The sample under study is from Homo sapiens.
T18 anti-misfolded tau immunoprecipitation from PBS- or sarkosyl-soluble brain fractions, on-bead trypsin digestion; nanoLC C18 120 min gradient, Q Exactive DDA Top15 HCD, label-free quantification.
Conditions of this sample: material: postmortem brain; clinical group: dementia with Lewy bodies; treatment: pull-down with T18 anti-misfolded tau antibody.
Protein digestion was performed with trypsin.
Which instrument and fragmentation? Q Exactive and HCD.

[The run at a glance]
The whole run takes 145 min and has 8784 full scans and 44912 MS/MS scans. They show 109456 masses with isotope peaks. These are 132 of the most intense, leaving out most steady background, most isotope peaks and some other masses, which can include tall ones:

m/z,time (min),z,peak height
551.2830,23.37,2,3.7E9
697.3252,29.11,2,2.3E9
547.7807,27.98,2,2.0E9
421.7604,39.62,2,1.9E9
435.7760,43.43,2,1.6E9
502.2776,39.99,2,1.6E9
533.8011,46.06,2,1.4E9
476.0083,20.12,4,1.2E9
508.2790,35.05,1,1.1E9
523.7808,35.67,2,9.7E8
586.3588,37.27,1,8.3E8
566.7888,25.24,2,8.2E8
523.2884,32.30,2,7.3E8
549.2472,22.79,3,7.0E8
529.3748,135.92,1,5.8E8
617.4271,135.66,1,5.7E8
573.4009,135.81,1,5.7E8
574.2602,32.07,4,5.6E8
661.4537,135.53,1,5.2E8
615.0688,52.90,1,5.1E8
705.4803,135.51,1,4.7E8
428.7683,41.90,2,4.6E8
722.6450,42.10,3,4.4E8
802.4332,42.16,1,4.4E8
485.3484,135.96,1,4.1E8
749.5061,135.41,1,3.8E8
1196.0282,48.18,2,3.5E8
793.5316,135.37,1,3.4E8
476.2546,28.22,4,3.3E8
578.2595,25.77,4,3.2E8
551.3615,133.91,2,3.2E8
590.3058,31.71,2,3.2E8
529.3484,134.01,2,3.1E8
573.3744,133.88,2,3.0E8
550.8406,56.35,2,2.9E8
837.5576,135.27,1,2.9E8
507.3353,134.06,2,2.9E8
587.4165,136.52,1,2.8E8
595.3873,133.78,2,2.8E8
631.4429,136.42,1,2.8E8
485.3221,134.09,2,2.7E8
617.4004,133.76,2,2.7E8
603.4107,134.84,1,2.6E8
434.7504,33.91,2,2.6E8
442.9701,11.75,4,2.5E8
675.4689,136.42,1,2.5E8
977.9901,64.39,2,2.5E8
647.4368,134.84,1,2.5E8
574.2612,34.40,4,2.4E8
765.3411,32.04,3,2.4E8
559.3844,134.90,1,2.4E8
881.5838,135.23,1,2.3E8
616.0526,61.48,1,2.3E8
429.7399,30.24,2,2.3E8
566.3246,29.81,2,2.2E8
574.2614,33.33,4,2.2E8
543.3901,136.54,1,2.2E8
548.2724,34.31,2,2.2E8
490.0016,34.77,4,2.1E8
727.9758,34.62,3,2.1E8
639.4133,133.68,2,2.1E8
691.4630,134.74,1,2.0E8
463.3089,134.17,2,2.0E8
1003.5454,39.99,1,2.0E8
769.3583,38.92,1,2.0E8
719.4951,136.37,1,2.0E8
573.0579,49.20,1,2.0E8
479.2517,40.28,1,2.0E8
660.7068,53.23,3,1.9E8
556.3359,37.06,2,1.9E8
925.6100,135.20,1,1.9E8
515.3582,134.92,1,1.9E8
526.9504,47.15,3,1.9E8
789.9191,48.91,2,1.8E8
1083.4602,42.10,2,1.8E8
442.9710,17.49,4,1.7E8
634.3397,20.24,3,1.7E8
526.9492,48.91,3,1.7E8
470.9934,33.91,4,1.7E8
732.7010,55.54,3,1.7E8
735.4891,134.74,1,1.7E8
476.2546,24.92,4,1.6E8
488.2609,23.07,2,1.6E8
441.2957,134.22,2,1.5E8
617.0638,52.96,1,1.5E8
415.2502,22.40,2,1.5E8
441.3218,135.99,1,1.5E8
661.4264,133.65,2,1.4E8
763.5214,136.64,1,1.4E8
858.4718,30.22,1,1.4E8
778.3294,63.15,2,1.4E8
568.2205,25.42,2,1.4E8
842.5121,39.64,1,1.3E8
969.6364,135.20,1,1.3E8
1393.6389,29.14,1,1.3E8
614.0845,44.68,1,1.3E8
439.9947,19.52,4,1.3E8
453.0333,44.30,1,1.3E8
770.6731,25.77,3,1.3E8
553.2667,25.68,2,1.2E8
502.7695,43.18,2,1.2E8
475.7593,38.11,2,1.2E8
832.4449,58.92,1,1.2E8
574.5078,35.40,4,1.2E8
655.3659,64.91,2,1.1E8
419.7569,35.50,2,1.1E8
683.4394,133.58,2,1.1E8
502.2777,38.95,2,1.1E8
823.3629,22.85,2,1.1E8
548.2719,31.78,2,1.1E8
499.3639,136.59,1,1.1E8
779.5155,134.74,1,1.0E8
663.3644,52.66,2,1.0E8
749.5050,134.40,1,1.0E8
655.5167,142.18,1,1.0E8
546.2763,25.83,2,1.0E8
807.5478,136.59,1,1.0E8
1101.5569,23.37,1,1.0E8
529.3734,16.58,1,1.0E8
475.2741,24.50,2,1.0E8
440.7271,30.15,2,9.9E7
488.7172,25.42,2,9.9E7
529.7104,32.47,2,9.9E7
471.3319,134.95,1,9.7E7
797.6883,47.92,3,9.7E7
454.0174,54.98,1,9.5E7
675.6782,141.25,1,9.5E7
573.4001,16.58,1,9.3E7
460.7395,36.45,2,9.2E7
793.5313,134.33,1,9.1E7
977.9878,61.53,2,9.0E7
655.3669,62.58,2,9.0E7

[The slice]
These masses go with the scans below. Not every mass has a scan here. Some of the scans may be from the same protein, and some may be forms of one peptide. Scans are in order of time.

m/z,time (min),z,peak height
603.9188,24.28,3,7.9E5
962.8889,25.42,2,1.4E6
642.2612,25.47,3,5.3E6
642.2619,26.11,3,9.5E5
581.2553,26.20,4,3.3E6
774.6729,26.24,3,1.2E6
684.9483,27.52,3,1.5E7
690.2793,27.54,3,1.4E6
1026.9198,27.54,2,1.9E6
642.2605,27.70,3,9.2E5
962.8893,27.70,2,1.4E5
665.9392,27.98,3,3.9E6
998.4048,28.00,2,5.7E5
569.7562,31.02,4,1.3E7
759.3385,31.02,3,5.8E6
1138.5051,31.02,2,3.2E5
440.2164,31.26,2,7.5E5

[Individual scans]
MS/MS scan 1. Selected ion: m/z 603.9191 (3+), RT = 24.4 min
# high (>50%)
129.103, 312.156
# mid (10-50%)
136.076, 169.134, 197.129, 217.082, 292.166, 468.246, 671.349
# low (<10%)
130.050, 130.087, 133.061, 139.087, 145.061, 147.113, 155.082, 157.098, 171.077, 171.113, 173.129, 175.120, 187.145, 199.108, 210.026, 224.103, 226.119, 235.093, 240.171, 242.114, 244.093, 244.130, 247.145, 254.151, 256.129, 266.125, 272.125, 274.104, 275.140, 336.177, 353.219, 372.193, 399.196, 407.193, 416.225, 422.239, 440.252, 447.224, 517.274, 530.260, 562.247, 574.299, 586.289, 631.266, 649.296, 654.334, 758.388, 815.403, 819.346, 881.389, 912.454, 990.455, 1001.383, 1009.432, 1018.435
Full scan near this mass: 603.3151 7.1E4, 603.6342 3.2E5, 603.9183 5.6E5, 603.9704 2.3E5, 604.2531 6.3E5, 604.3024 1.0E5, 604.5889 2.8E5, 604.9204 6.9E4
Plausible peptides:
* KDQGGYTMHQDQEGDT [high]
Peaks accounted for: 235.093 = y2 +DT | 244.130 = b2 +KD | 372.193 = b3 +Q | 649.296 = b6 +GGY | 881.389 = b8 +TM | 1018.435 = b9 +H | 631.266 = b11++ +QD | 217.082 = y2-H2O | 274.104 = y3-H2O | 226.119 = b2-H2O | 990.455 = a9 | 136.076 = Imm-Y

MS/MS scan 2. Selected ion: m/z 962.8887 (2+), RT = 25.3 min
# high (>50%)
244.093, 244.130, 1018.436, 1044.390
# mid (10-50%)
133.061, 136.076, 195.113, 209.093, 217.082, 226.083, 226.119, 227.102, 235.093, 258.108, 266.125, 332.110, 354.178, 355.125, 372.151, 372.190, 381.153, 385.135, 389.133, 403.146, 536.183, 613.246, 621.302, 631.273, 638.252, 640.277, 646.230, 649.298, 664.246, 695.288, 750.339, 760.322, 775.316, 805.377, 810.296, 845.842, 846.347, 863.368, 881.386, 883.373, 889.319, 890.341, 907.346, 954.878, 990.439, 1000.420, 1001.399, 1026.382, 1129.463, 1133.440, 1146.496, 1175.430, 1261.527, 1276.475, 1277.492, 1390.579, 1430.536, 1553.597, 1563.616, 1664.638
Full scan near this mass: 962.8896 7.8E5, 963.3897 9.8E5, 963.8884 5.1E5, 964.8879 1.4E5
Against scan 1, this peptide measures about 115.03 Da heavier. The peaks in common include that scan's b2, b3, b6, b8, b9 and b11++.
Plausible peptides:
* KDQGGYTMHQDQEGDTD [high]
* DKQGGYTMHQDQEGDTD [very low]
The order of two neighbouring residues is in doubt.
Peaks accounted for, assuming the first: 235.093 = y2 +TD | 536.183 = y5 +EGD | 664.246 = y6 +Q | 907.346 = y8 +QD | 1044.390 = y9 +H | 1175.430 = y10 +M | 1276.475 = y11 +T | 1553.597 = y14 +GGY | 244.130 = b2 +KD | 372.190 = b3 +Q | 649.298 = b6 +GGY | 750.339 = b7 +T | 881.386 = b8 +M | 1018.436 = b9 +H | 1146.496 = b10 +Q | 1261.527 = b11 +D | 631.273 = b11++ | 695.288 = b12++ +Q | 845.842 = b15++ +EGD | 217.082 = y2-H2O | 332.110 = y3-H2O | 389.133 = y4-H2O | 646.230 = y6-H2O | 889.319 = y8-H2O | 1026.382 = y9-H2O | 1664.638 = y15-NH3 | 890.341 = y16-NH3++ | 226.119 = b2-H2O | 227.102 = b2-NH3 | 354.178 = b3-H2O | 863.368 = b8-H2O | 1000.420 = b9-H2O | 1001.399 = b9-NH3 | 1129.463 = b10-NH3 | 621.302 = a6 | 244.093 = internal-DQ | 258.108 = internal-QE | 266.125 = internal-HQ | 372.151 = internal-QDQ | 381.153 = internal-HQD | 403.146 = internal-EGDT | 136.076 = Imm-Y | 846.347 = b15++ M+1

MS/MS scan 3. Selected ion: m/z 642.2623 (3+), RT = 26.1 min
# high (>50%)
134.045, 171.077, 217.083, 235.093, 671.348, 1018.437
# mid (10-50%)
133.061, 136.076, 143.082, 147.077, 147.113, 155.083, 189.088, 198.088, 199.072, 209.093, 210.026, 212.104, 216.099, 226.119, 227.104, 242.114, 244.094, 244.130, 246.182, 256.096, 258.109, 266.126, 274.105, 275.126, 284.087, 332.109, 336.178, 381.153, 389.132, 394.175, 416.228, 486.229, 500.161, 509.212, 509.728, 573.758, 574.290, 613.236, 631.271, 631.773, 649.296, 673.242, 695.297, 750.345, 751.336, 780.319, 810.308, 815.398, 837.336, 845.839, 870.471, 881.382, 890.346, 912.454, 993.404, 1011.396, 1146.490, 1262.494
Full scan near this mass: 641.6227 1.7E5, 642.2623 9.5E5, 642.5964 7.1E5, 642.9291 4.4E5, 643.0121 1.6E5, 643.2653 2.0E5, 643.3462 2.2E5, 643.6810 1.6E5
Same neutral mass as scan 2, at another charge. Shared peaks include that scan's b7, b8, b9, b10, b11++, b12++, b15++ and y2.
Plausible peptides:
* KDQGGYTMHQDQEGDTD [very high]
Peaks accounted for: 134.045 = y1 +D | 235.093 = y2 +T | 244.130 = b2 +KD | 486.229 = b5 +QGG | 649.296 = b6 +Y | 750.345 = b7 +T | 881.382 = b8 +M | 1018.437 = b9 +H | 509.728 = b9++ | 1146.490 = b10 +Q | 573.758 = b10++ | 631.271 = b11++ +D | 695.297 = b12++ +Q | 845.839 = b15++ +EGD | 217.083 = y2-H2O | 332.109 = y3-H2O | 389.132 = y4-H2O | 226.119 = b2-H2O | 227.104 = b2-NH3 | 837.336 = b15-NH3++ | 216.099 = internal-DQ-CO | 244.094 = internal-DQ | 256.096 = internal-GDT-H2O | 258.109 = internal-QE | 266.126 = internal-HQ | 274.105 = internal-GDT | 381.153 = internal-HQD | 509.212 = internal-HQDQ | 136.076 = Imm-Y | 631.773 = b11++ M+1

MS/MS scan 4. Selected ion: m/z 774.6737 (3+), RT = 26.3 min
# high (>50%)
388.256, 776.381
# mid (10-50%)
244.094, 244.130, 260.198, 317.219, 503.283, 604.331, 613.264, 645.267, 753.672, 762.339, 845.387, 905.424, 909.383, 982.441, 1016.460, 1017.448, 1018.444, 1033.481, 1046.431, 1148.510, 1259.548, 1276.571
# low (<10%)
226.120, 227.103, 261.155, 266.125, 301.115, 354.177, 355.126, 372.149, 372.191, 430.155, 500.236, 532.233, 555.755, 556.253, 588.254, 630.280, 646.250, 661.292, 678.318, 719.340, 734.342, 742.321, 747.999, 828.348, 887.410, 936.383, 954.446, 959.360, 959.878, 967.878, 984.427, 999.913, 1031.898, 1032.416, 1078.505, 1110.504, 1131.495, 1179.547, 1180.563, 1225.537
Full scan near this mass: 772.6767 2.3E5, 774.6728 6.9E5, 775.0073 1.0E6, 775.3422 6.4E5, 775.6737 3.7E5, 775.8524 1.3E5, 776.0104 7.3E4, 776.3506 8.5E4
Plausible peptides:
* KDQGGYT(fo)MHQDQEGDTDAGLK [high]
Peaks accounted for: 260.198 = y2 +LK | 317.219 = y3 +G | 388.256 = y4 +A | 503.283 = y5 +D | 604.331 = y6 +T | 776.381 = y8 +GD | 905.424 = y9 +E | 1033.481 = y10 +Q | 1148.510 = y11 +D | 1276.571 = y12 +Q | 244.130 = b2 +KD | 372.191 = b3 +Q | 909.383 = b8 | 1046.431 = b9 +H | 645.267 = b11++ +QD | 967.878 = b17++ | 887.410 = y9-H2O | 1016.460 = y10-NH3 | 1259.548 = y12-NH3 | 630.280 = y12-NH3++ | 828.348 = y15-H2O++ | 226.120 = b2-H2O | 227.103 = b2-NH3 | 354.177 = b3-H2O | 959.360 = b17-NH3++ | 1018.444 = a9 | 244.094 = internal-DQ | 266.125 = internal-HQ | 301.115 = internal-DQG | 372.149 = internal-QDQ | 430.155 = internal-DQEG

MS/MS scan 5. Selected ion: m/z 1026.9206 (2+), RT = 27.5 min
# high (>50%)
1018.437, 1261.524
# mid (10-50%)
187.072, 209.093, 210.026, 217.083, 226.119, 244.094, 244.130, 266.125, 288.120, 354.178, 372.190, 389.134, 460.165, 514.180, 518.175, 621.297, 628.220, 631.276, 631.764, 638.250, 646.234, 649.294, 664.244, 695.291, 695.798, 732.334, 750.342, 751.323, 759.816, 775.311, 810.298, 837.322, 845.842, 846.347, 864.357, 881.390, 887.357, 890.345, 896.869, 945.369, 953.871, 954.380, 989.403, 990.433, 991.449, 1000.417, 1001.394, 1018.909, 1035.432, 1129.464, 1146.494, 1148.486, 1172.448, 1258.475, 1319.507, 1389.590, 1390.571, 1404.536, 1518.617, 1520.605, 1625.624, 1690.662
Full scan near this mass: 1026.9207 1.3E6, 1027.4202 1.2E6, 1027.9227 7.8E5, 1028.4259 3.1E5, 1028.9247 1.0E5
Compared with scan 3, the neutral mass is about 128.06 Da heavier. The peaks in common include that scan's b6, b7, b8, b9, b10, b11++, b12++ and b15++.
Plausible peptides:
* KDQGGYTMHQDQEGDTDAG [very high]
Peaks accounted for: 664.244 = y7 | 1172.448 = y11 | 1404.536 = y13 +TM | 244.130 = b2 +KD | 372.190 = b3 +Q | 649.294 = b6 +GGY | 750.342 = b7 +T | 881.390 = b8 +M | 1018.437 = b9 +H | 1146.494 = b10 +Q | 1261.524 = b11 +D | 631.276 = b11++ | 1389.590 = b12 +Q | 695.291 = b12++ | 1518.617 = b13 +E | 759.816 = b13++ | 1690.662 = b15 +GD | 845.842 = b15++ | 953.871 = b17++ +TD | 989.403 = b18++ +A | 244.094 = y3-H2O | 460.165 = y5-H2O | 646.234 = y7-H2O | 775.311 = y14-H2O++ | 226.119 = b2-H2O | 354.178 = b3-H2O | 732.334 = b7-H2O | 864.357 = b8-NH3 | 1000.417 = b9-H2O | 1129.464 = b10-NH3 | 837.322 = b15-NH3++ | 887.357 = b16-H2O++ | 945.369 = b17-NH3++ | 621.297 = a6 | 187.072 = internal-EG | 217.083 = internal-DT | 266.125 = internal-HQ | 288.120 = internal-TDA | 695.798 = b12++ M+1 | 846.347 = b15++ M+1 | 954.380 = b17++ M+1

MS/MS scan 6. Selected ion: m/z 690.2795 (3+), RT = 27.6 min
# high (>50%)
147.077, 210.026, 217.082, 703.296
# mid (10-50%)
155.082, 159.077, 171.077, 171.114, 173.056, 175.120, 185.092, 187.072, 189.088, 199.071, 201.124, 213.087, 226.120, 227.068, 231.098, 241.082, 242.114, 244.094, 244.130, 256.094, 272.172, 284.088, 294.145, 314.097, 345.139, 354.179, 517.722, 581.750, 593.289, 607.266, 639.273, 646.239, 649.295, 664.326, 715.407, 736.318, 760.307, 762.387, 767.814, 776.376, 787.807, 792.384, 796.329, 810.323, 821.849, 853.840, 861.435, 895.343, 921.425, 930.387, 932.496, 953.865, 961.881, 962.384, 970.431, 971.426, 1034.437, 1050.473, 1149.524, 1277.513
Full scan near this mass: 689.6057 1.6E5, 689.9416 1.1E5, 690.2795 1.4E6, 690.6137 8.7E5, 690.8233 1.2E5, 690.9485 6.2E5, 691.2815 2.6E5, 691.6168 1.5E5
Compared with scan 5, the neutral mass is about 15.99 Da heavier. Shared peaks include that scan's b2 and b6. Moved by the same mass, divided by the ion's charge: that scan's b9 to 1034.437, b11 to 1277.513, b11++ to 639.273, b12++ to 703.296, b13++ to 767.814.
Plausible peptides:
* KDQGGYTM(ox)HQDQEGDTDAG [very high]
Peaks accounted for: 147.077 = y2 +AG | 244.130 = b2 +KD | 649.295 = b6 | 1034.437 = b9 +TM(ox)H | 517.722 = b9++ | 581.750 = b10++ +Q | 1277.513 = b11 +D | 639.273 = b11++ | 703.296 = b12++ +Q | 767.814 = b13++ +E | 796.329 = b14++ +G | 853.840 = b15++ +D | 961.881 = b17++ +TD | 244.094 = y3-H2O | 345.139 = y4-H2O | 646.239 = y7-H2O | 226.120 = b2-H2O | 354.179 = b3-H2O | 787.807 = b14-NH3++ | 962.384 = b17++ M+1

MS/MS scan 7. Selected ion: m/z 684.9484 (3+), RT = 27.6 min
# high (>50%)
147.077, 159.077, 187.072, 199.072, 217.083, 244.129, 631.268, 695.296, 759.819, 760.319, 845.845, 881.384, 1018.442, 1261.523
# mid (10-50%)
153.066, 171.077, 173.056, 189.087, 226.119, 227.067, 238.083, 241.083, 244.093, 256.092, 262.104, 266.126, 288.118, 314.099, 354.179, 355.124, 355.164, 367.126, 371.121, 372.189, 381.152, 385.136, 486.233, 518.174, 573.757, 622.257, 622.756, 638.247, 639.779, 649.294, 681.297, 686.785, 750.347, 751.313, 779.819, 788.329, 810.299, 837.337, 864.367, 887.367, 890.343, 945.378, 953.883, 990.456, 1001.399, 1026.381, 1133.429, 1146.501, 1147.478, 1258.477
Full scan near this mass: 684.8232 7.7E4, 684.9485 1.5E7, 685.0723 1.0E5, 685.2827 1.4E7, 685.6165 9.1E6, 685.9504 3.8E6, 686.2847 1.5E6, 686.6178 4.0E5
The same neutral mass as scan 5, at another charge and at about the same time. Shared peaks include scan 5's b9, b10, b11, b11++, b12++, b13++, b15++ and b17++.
Plausible peptides:
* KDQGGYTMHQDQEGDTDAG [very high]
Peaks accounted for: 147.077 = y2 +AG | 262.104 = y3 +D | 244.129 = b2 +KD | 372.189 = b3 +Q | 486.233 = b5 +GG | 649.294 = b6 +Y | 750.347 = b7 +T | 881.384 = b8 +M | 1018.442 = b9 +H | 1146.501 = b10 +Q | 573.757 = b10++ | 1261.523 = b11 +D | 631.268 = b11++ | 695.296 = b12++ +Q | 759.819 = b13++ +E | 788.329 = b14++ +G | 845.845 = b15++ +D | 953.883 = b17++ +TD | 244.093 = y3-H2O | 226.119 = b2-H2O | 354.179 = b3-H2O | 355.164 = b3-NH3 | 622.257 = b11-H2O++ | 622.756 = b11-NH3++ | 686.785 = b12-NH3++ | 751.313 = b13-NH3++ | 779.819 = b14-NH3++ | 837.337 = b15-NH3++ | 887.367 = b16-H2O++ | 159.077 = internal-EG-CO | 173.056 = internal-GD | 187.072 = internal-EG | 189.087 = internal-DT-CO | 199.072 = internal-DT-H2O | 217.083 = internal-DT | 266.126 = internal-HQ | 288.118 = internal-TDA | 381.152 = internal-HQD | 760.319 = b13++ M+1

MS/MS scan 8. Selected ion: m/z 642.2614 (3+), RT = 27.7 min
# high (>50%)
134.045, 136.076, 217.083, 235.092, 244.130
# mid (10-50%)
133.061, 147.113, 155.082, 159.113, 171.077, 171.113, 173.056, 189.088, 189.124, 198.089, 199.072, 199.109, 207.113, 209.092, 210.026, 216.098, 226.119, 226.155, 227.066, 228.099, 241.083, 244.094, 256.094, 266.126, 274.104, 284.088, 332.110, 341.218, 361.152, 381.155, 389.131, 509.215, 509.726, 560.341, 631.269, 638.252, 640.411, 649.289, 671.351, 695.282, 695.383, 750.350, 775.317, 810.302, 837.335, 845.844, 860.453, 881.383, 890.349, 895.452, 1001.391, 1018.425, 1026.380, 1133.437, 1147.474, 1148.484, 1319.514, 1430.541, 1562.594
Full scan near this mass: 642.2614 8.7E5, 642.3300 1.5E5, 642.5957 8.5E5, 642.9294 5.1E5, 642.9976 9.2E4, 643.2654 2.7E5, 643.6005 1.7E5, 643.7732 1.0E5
The same neutral mass as scan 2, in a different charge state, but 2 min later. Recurring here: that scan's b2, b6, b7, b8, b11++, b15++ and y2.
Plausible peptides:
* KDQGGYTMHQDQEGDTD [very high]
Peaks accounted for: 134.045 = y1 +D | 235.092 = y2 +T | 244.130 = b2 +KD | 649.289 = b6 | 750.350 = b7 +T | 881.383 = b8 +M | 509.726 = b9++ +H | 631.269 = b11++ +QD | 845.844 = b15++ | 217.083 = y2-H2O | 332.110 = y3-H2O | 389.131 = y4-H2O | 1026.380 = y9-H2O | 226.119 = b2-H2O | 837.335 = b15-NH3++ | 173.056 = internal-GD | 216.098 = internal-DQ-CO | 244.094 = internal-DQ | 256.094 = internal-GDT-H2O | 266.126 = internal-HQ | 274.104 = internal-GDT | 381.155 = internal-HQD | 509.215 = internal-HQDQ | 136.076 = Imm-Y

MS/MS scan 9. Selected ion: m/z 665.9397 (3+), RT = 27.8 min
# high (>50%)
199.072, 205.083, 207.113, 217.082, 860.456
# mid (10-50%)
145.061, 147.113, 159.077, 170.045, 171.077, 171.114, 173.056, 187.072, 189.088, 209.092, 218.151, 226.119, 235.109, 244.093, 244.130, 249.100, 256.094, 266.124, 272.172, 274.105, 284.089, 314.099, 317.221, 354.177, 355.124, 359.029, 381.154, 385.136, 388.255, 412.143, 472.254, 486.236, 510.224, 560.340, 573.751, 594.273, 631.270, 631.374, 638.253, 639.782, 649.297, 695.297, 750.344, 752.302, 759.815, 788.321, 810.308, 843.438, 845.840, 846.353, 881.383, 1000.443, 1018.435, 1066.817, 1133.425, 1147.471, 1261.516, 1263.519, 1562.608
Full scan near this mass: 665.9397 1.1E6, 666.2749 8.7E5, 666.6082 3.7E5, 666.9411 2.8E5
Against scan 7, this peptide measures about 57.03 Da lighter. The peaks in common include that scan's b9, b10++, b11, b11++, b12++, b13++, b14++ and b15++. Moved by the same mass: scan 7's y3 to 205.083 (y2 here).
Plausible peptides:
* KDQGGYTMHQDQEGDTDA [very high]
Peaks accounted for: 205.083 = y2 +DA | 244.130 = b2 +KD | 486.236 = b5 +QGG | 649.297 = b6 +Y | 750.344 = b7 +T | 881.383 = b8 +M | 1018.435 = b9 +H | 573.751 = b10++ +Q | 1261.516 = b11 +D | 631.270 = b11++ | 695.297 = b12++ +Q | 759.815 = b13++ +E | 788.321 = b14++ +G | 845.840 = b15++ +D | 187.072 = y2-H2O | 226.119 = b2-H2O | 354.177 = b3-H2O | 235.109 = b5-NH3++ | 1000.443 = b9-H2O | 256.094 = internal-GDT-H2O | 274.105 = internal-GDT | 381.154 = internal-HQD

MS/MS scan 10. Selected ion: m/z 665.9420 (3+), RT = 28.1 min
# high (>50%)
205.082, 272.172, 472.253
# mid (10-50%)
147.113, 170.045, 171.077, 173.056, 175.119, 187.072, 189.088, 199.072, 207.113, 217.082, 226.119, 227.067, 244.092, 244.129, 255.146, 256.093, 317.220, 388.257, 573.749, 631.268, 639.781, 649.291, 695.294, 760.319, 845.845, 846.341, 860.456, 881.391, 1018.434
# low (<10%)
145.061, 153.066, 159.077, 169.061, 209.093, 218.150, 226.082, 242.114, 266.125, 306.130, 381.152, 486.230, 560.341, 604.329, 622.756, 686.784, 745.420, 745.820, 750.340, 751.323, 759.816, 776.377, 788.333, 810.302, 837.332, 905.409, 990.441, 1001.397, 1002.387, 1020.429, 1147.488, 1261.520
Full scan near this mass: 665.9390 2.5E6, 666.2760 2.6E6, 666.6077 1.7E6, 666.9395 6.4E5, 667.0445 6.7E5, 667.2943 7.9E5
The same precursor as scan 9 and at about the same time. The peaks in common include scan 9's b10++, b11, b11++, b12++, b13++, b14++, b15++ and y2.
Plausible peptides:
* KDQGGYTMHQDQEGDTDA [very high]
Peaks accounted for: 205.082 = y2 +DA | 306.130 = y3 +T | 244.129 = b2 +KD | 486.230 = b5 +QGG | 649.291 = b6 +Y | 750.340 = b7 +T | 881.391 = b8 +M | 1018.434 = b9 +H | 573.749 = b10++ +Q | 1261.520 = b11 +D | 631.268 = b11++ | 695.294 = b12++ +Q | 759.816 = b13++ +E | 788.333 = b14++ +G | 845.845 = b15++ +D | 187.072 = y2-H2O | 226.119 = b2-H2O | 1001.397 = b9-NH3 | 622.756 = b11-NH3++ | 686.784 = b12-NH3++ | 837.332 = b15-NH3++ | 990.441 = a9 | 381.152 = internal-HQD | 760.319 = b13++ M+1 | 846.341 = b15++ M+1

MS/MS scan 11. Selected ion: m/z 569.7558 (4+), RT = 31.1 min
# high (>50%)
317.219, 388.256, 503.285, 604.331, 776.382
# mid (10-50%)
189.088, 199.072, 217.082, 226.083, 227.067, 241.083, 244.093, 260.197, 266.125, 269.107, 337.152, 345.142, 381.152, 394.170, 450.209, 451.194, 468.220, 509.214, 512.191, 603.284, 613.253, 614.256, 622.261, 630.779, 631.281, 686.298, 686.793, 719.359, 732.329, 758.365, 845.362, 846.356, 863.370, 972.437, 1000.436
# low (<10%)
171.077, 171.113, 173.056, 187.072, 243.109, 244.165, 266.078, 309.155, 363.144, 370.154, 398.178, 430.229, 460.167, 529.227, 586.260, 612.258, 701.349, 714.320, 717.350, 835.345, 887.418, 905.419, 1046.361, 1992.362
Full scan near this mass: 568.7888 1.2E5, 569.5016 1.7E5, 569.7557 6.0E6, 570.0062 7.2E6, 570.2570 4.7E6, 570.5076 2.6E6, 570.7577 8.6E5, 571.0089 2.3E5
Compared with scan 4, the neutral mass is about 46.01 Da lighter. Shared peaks include that scan's y2, y3, y4, y5, y6, y8 and y9. Shifted by that mass, divided by the ion's charge: that scan's b8 to 863.370, b9 to 1000.436, b11++ to 622.261.
Plausible peptides:
* KD(-h2o)QGGYTMHQDQEGDTDAGLK [high]
Peaks accounted for: 260.197 = y2 +LK | 317.219 = y3 +G | 388.256 = y4 +A | 503.285 = y5 +D | 604.331 = y6 +T | 719.359 = y7 +D | 776.382 = y8 +G | 905.419 = y9 +E | 468.220 = b5 | 631.281 = b6 +Y | 732.329 = b7 +T | 863.370 = b8 +M | 1000.436 = b9 +H | 622.261 = b11++ +QD | 686.298 = b12++ +Q | 701.349 = y7-H2O | 758.365 = y8-H2O | 887.418 = y9-H2O | 337.152 = b3-NH3 | 394.170 = b4-NH3 | 450.209 = b5-H2O | 451.194 = b5-NH3 | 614.256 = b6-NH3 | 714.320 = b7-H2O | 845.362 = b8-H2O | 846.356 = b8-NH3 | 613.253 = b11-H2O++ | 972.437 = a9 | 171.113 = internal-GL | 173.056 = internal-GD | 187.072 = internal-EG | 189.088 = internal-DT-CO | 199.072 = internal-DT-H2O | 217.082 = internal-DT | 226.083 = internal-D(-h2o)Q | 243.109 = internal-QGG | 244.093 = internal-QD | 266.125 = internal-HQ | 269.107 = internal-MH | 345.142 = internal-TDAG | 370.154 = internal-TMH | 381.152 = internal-HQD | 509.214 = internal-HQDQ | 512.191 = internal-MHQD | 686.793 = b12++ M+1

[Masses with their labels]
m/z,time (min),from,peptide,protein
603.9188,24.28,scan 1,KDQGGYTMHQDQEGDT,MAPT
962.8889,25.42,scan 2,KDQGGYTMHQDQEGDTD,MAPT
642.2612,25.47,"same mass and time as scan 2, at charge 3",KDQGGYTMHQDQEGDTD,MAPT
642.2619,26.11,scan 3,KDQGGYTMHQDQEGDTD,MAPT
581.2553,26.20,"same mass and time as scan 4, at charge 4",KDQGGYT(fo)MHQDQEGDTDAGLK,MAPT
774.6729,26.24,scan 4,KDQGGYT(fo)MHQDQEGDTDAGLK,MAPT
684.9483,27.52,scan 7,KDQGGYTMHQDQEGDTDAG,MAPT
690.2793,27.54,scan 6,KDQGGYTM(ox)HQDQEGDTDAG,MAPT
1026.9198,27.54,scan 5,KDQGGYTMHQDQEGDTDAG,MAPT
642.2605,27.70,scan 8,KDQGGYTMHQDQEGDTD,MAPT
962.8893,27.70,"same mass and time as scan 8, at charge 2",KDQGGYTMHQDQEGDTD,MAPT
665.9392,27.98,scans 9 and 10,KDQGGYTMHQDQEGDTDA,MAPT
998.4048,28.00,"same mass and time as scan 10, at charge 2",KDQGGYTMHQDQEGDTDA,MAPT
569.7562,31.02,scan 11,KD(-h2o)QGGYTMHQDQEGDTDAGLK,MAPT
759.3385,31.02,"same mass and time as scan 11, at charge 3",KD(-h2o)QGGYTMHQDQEGDTDAGLK,MAPT
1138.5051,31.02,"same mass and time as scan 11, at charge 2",KD(-h2o)QGGYTMHQDQEGDTDAGLK,MAPT
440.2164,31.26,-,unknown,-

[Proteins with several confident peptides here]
- Scans 1, 2, 3, 4, 5, 6, 7, 8, 9, 10 and 11: 5 peptides of Microtubule-associated protein tau (MAPT, P10636). These scans cover residues 24-44 of its 758 residues.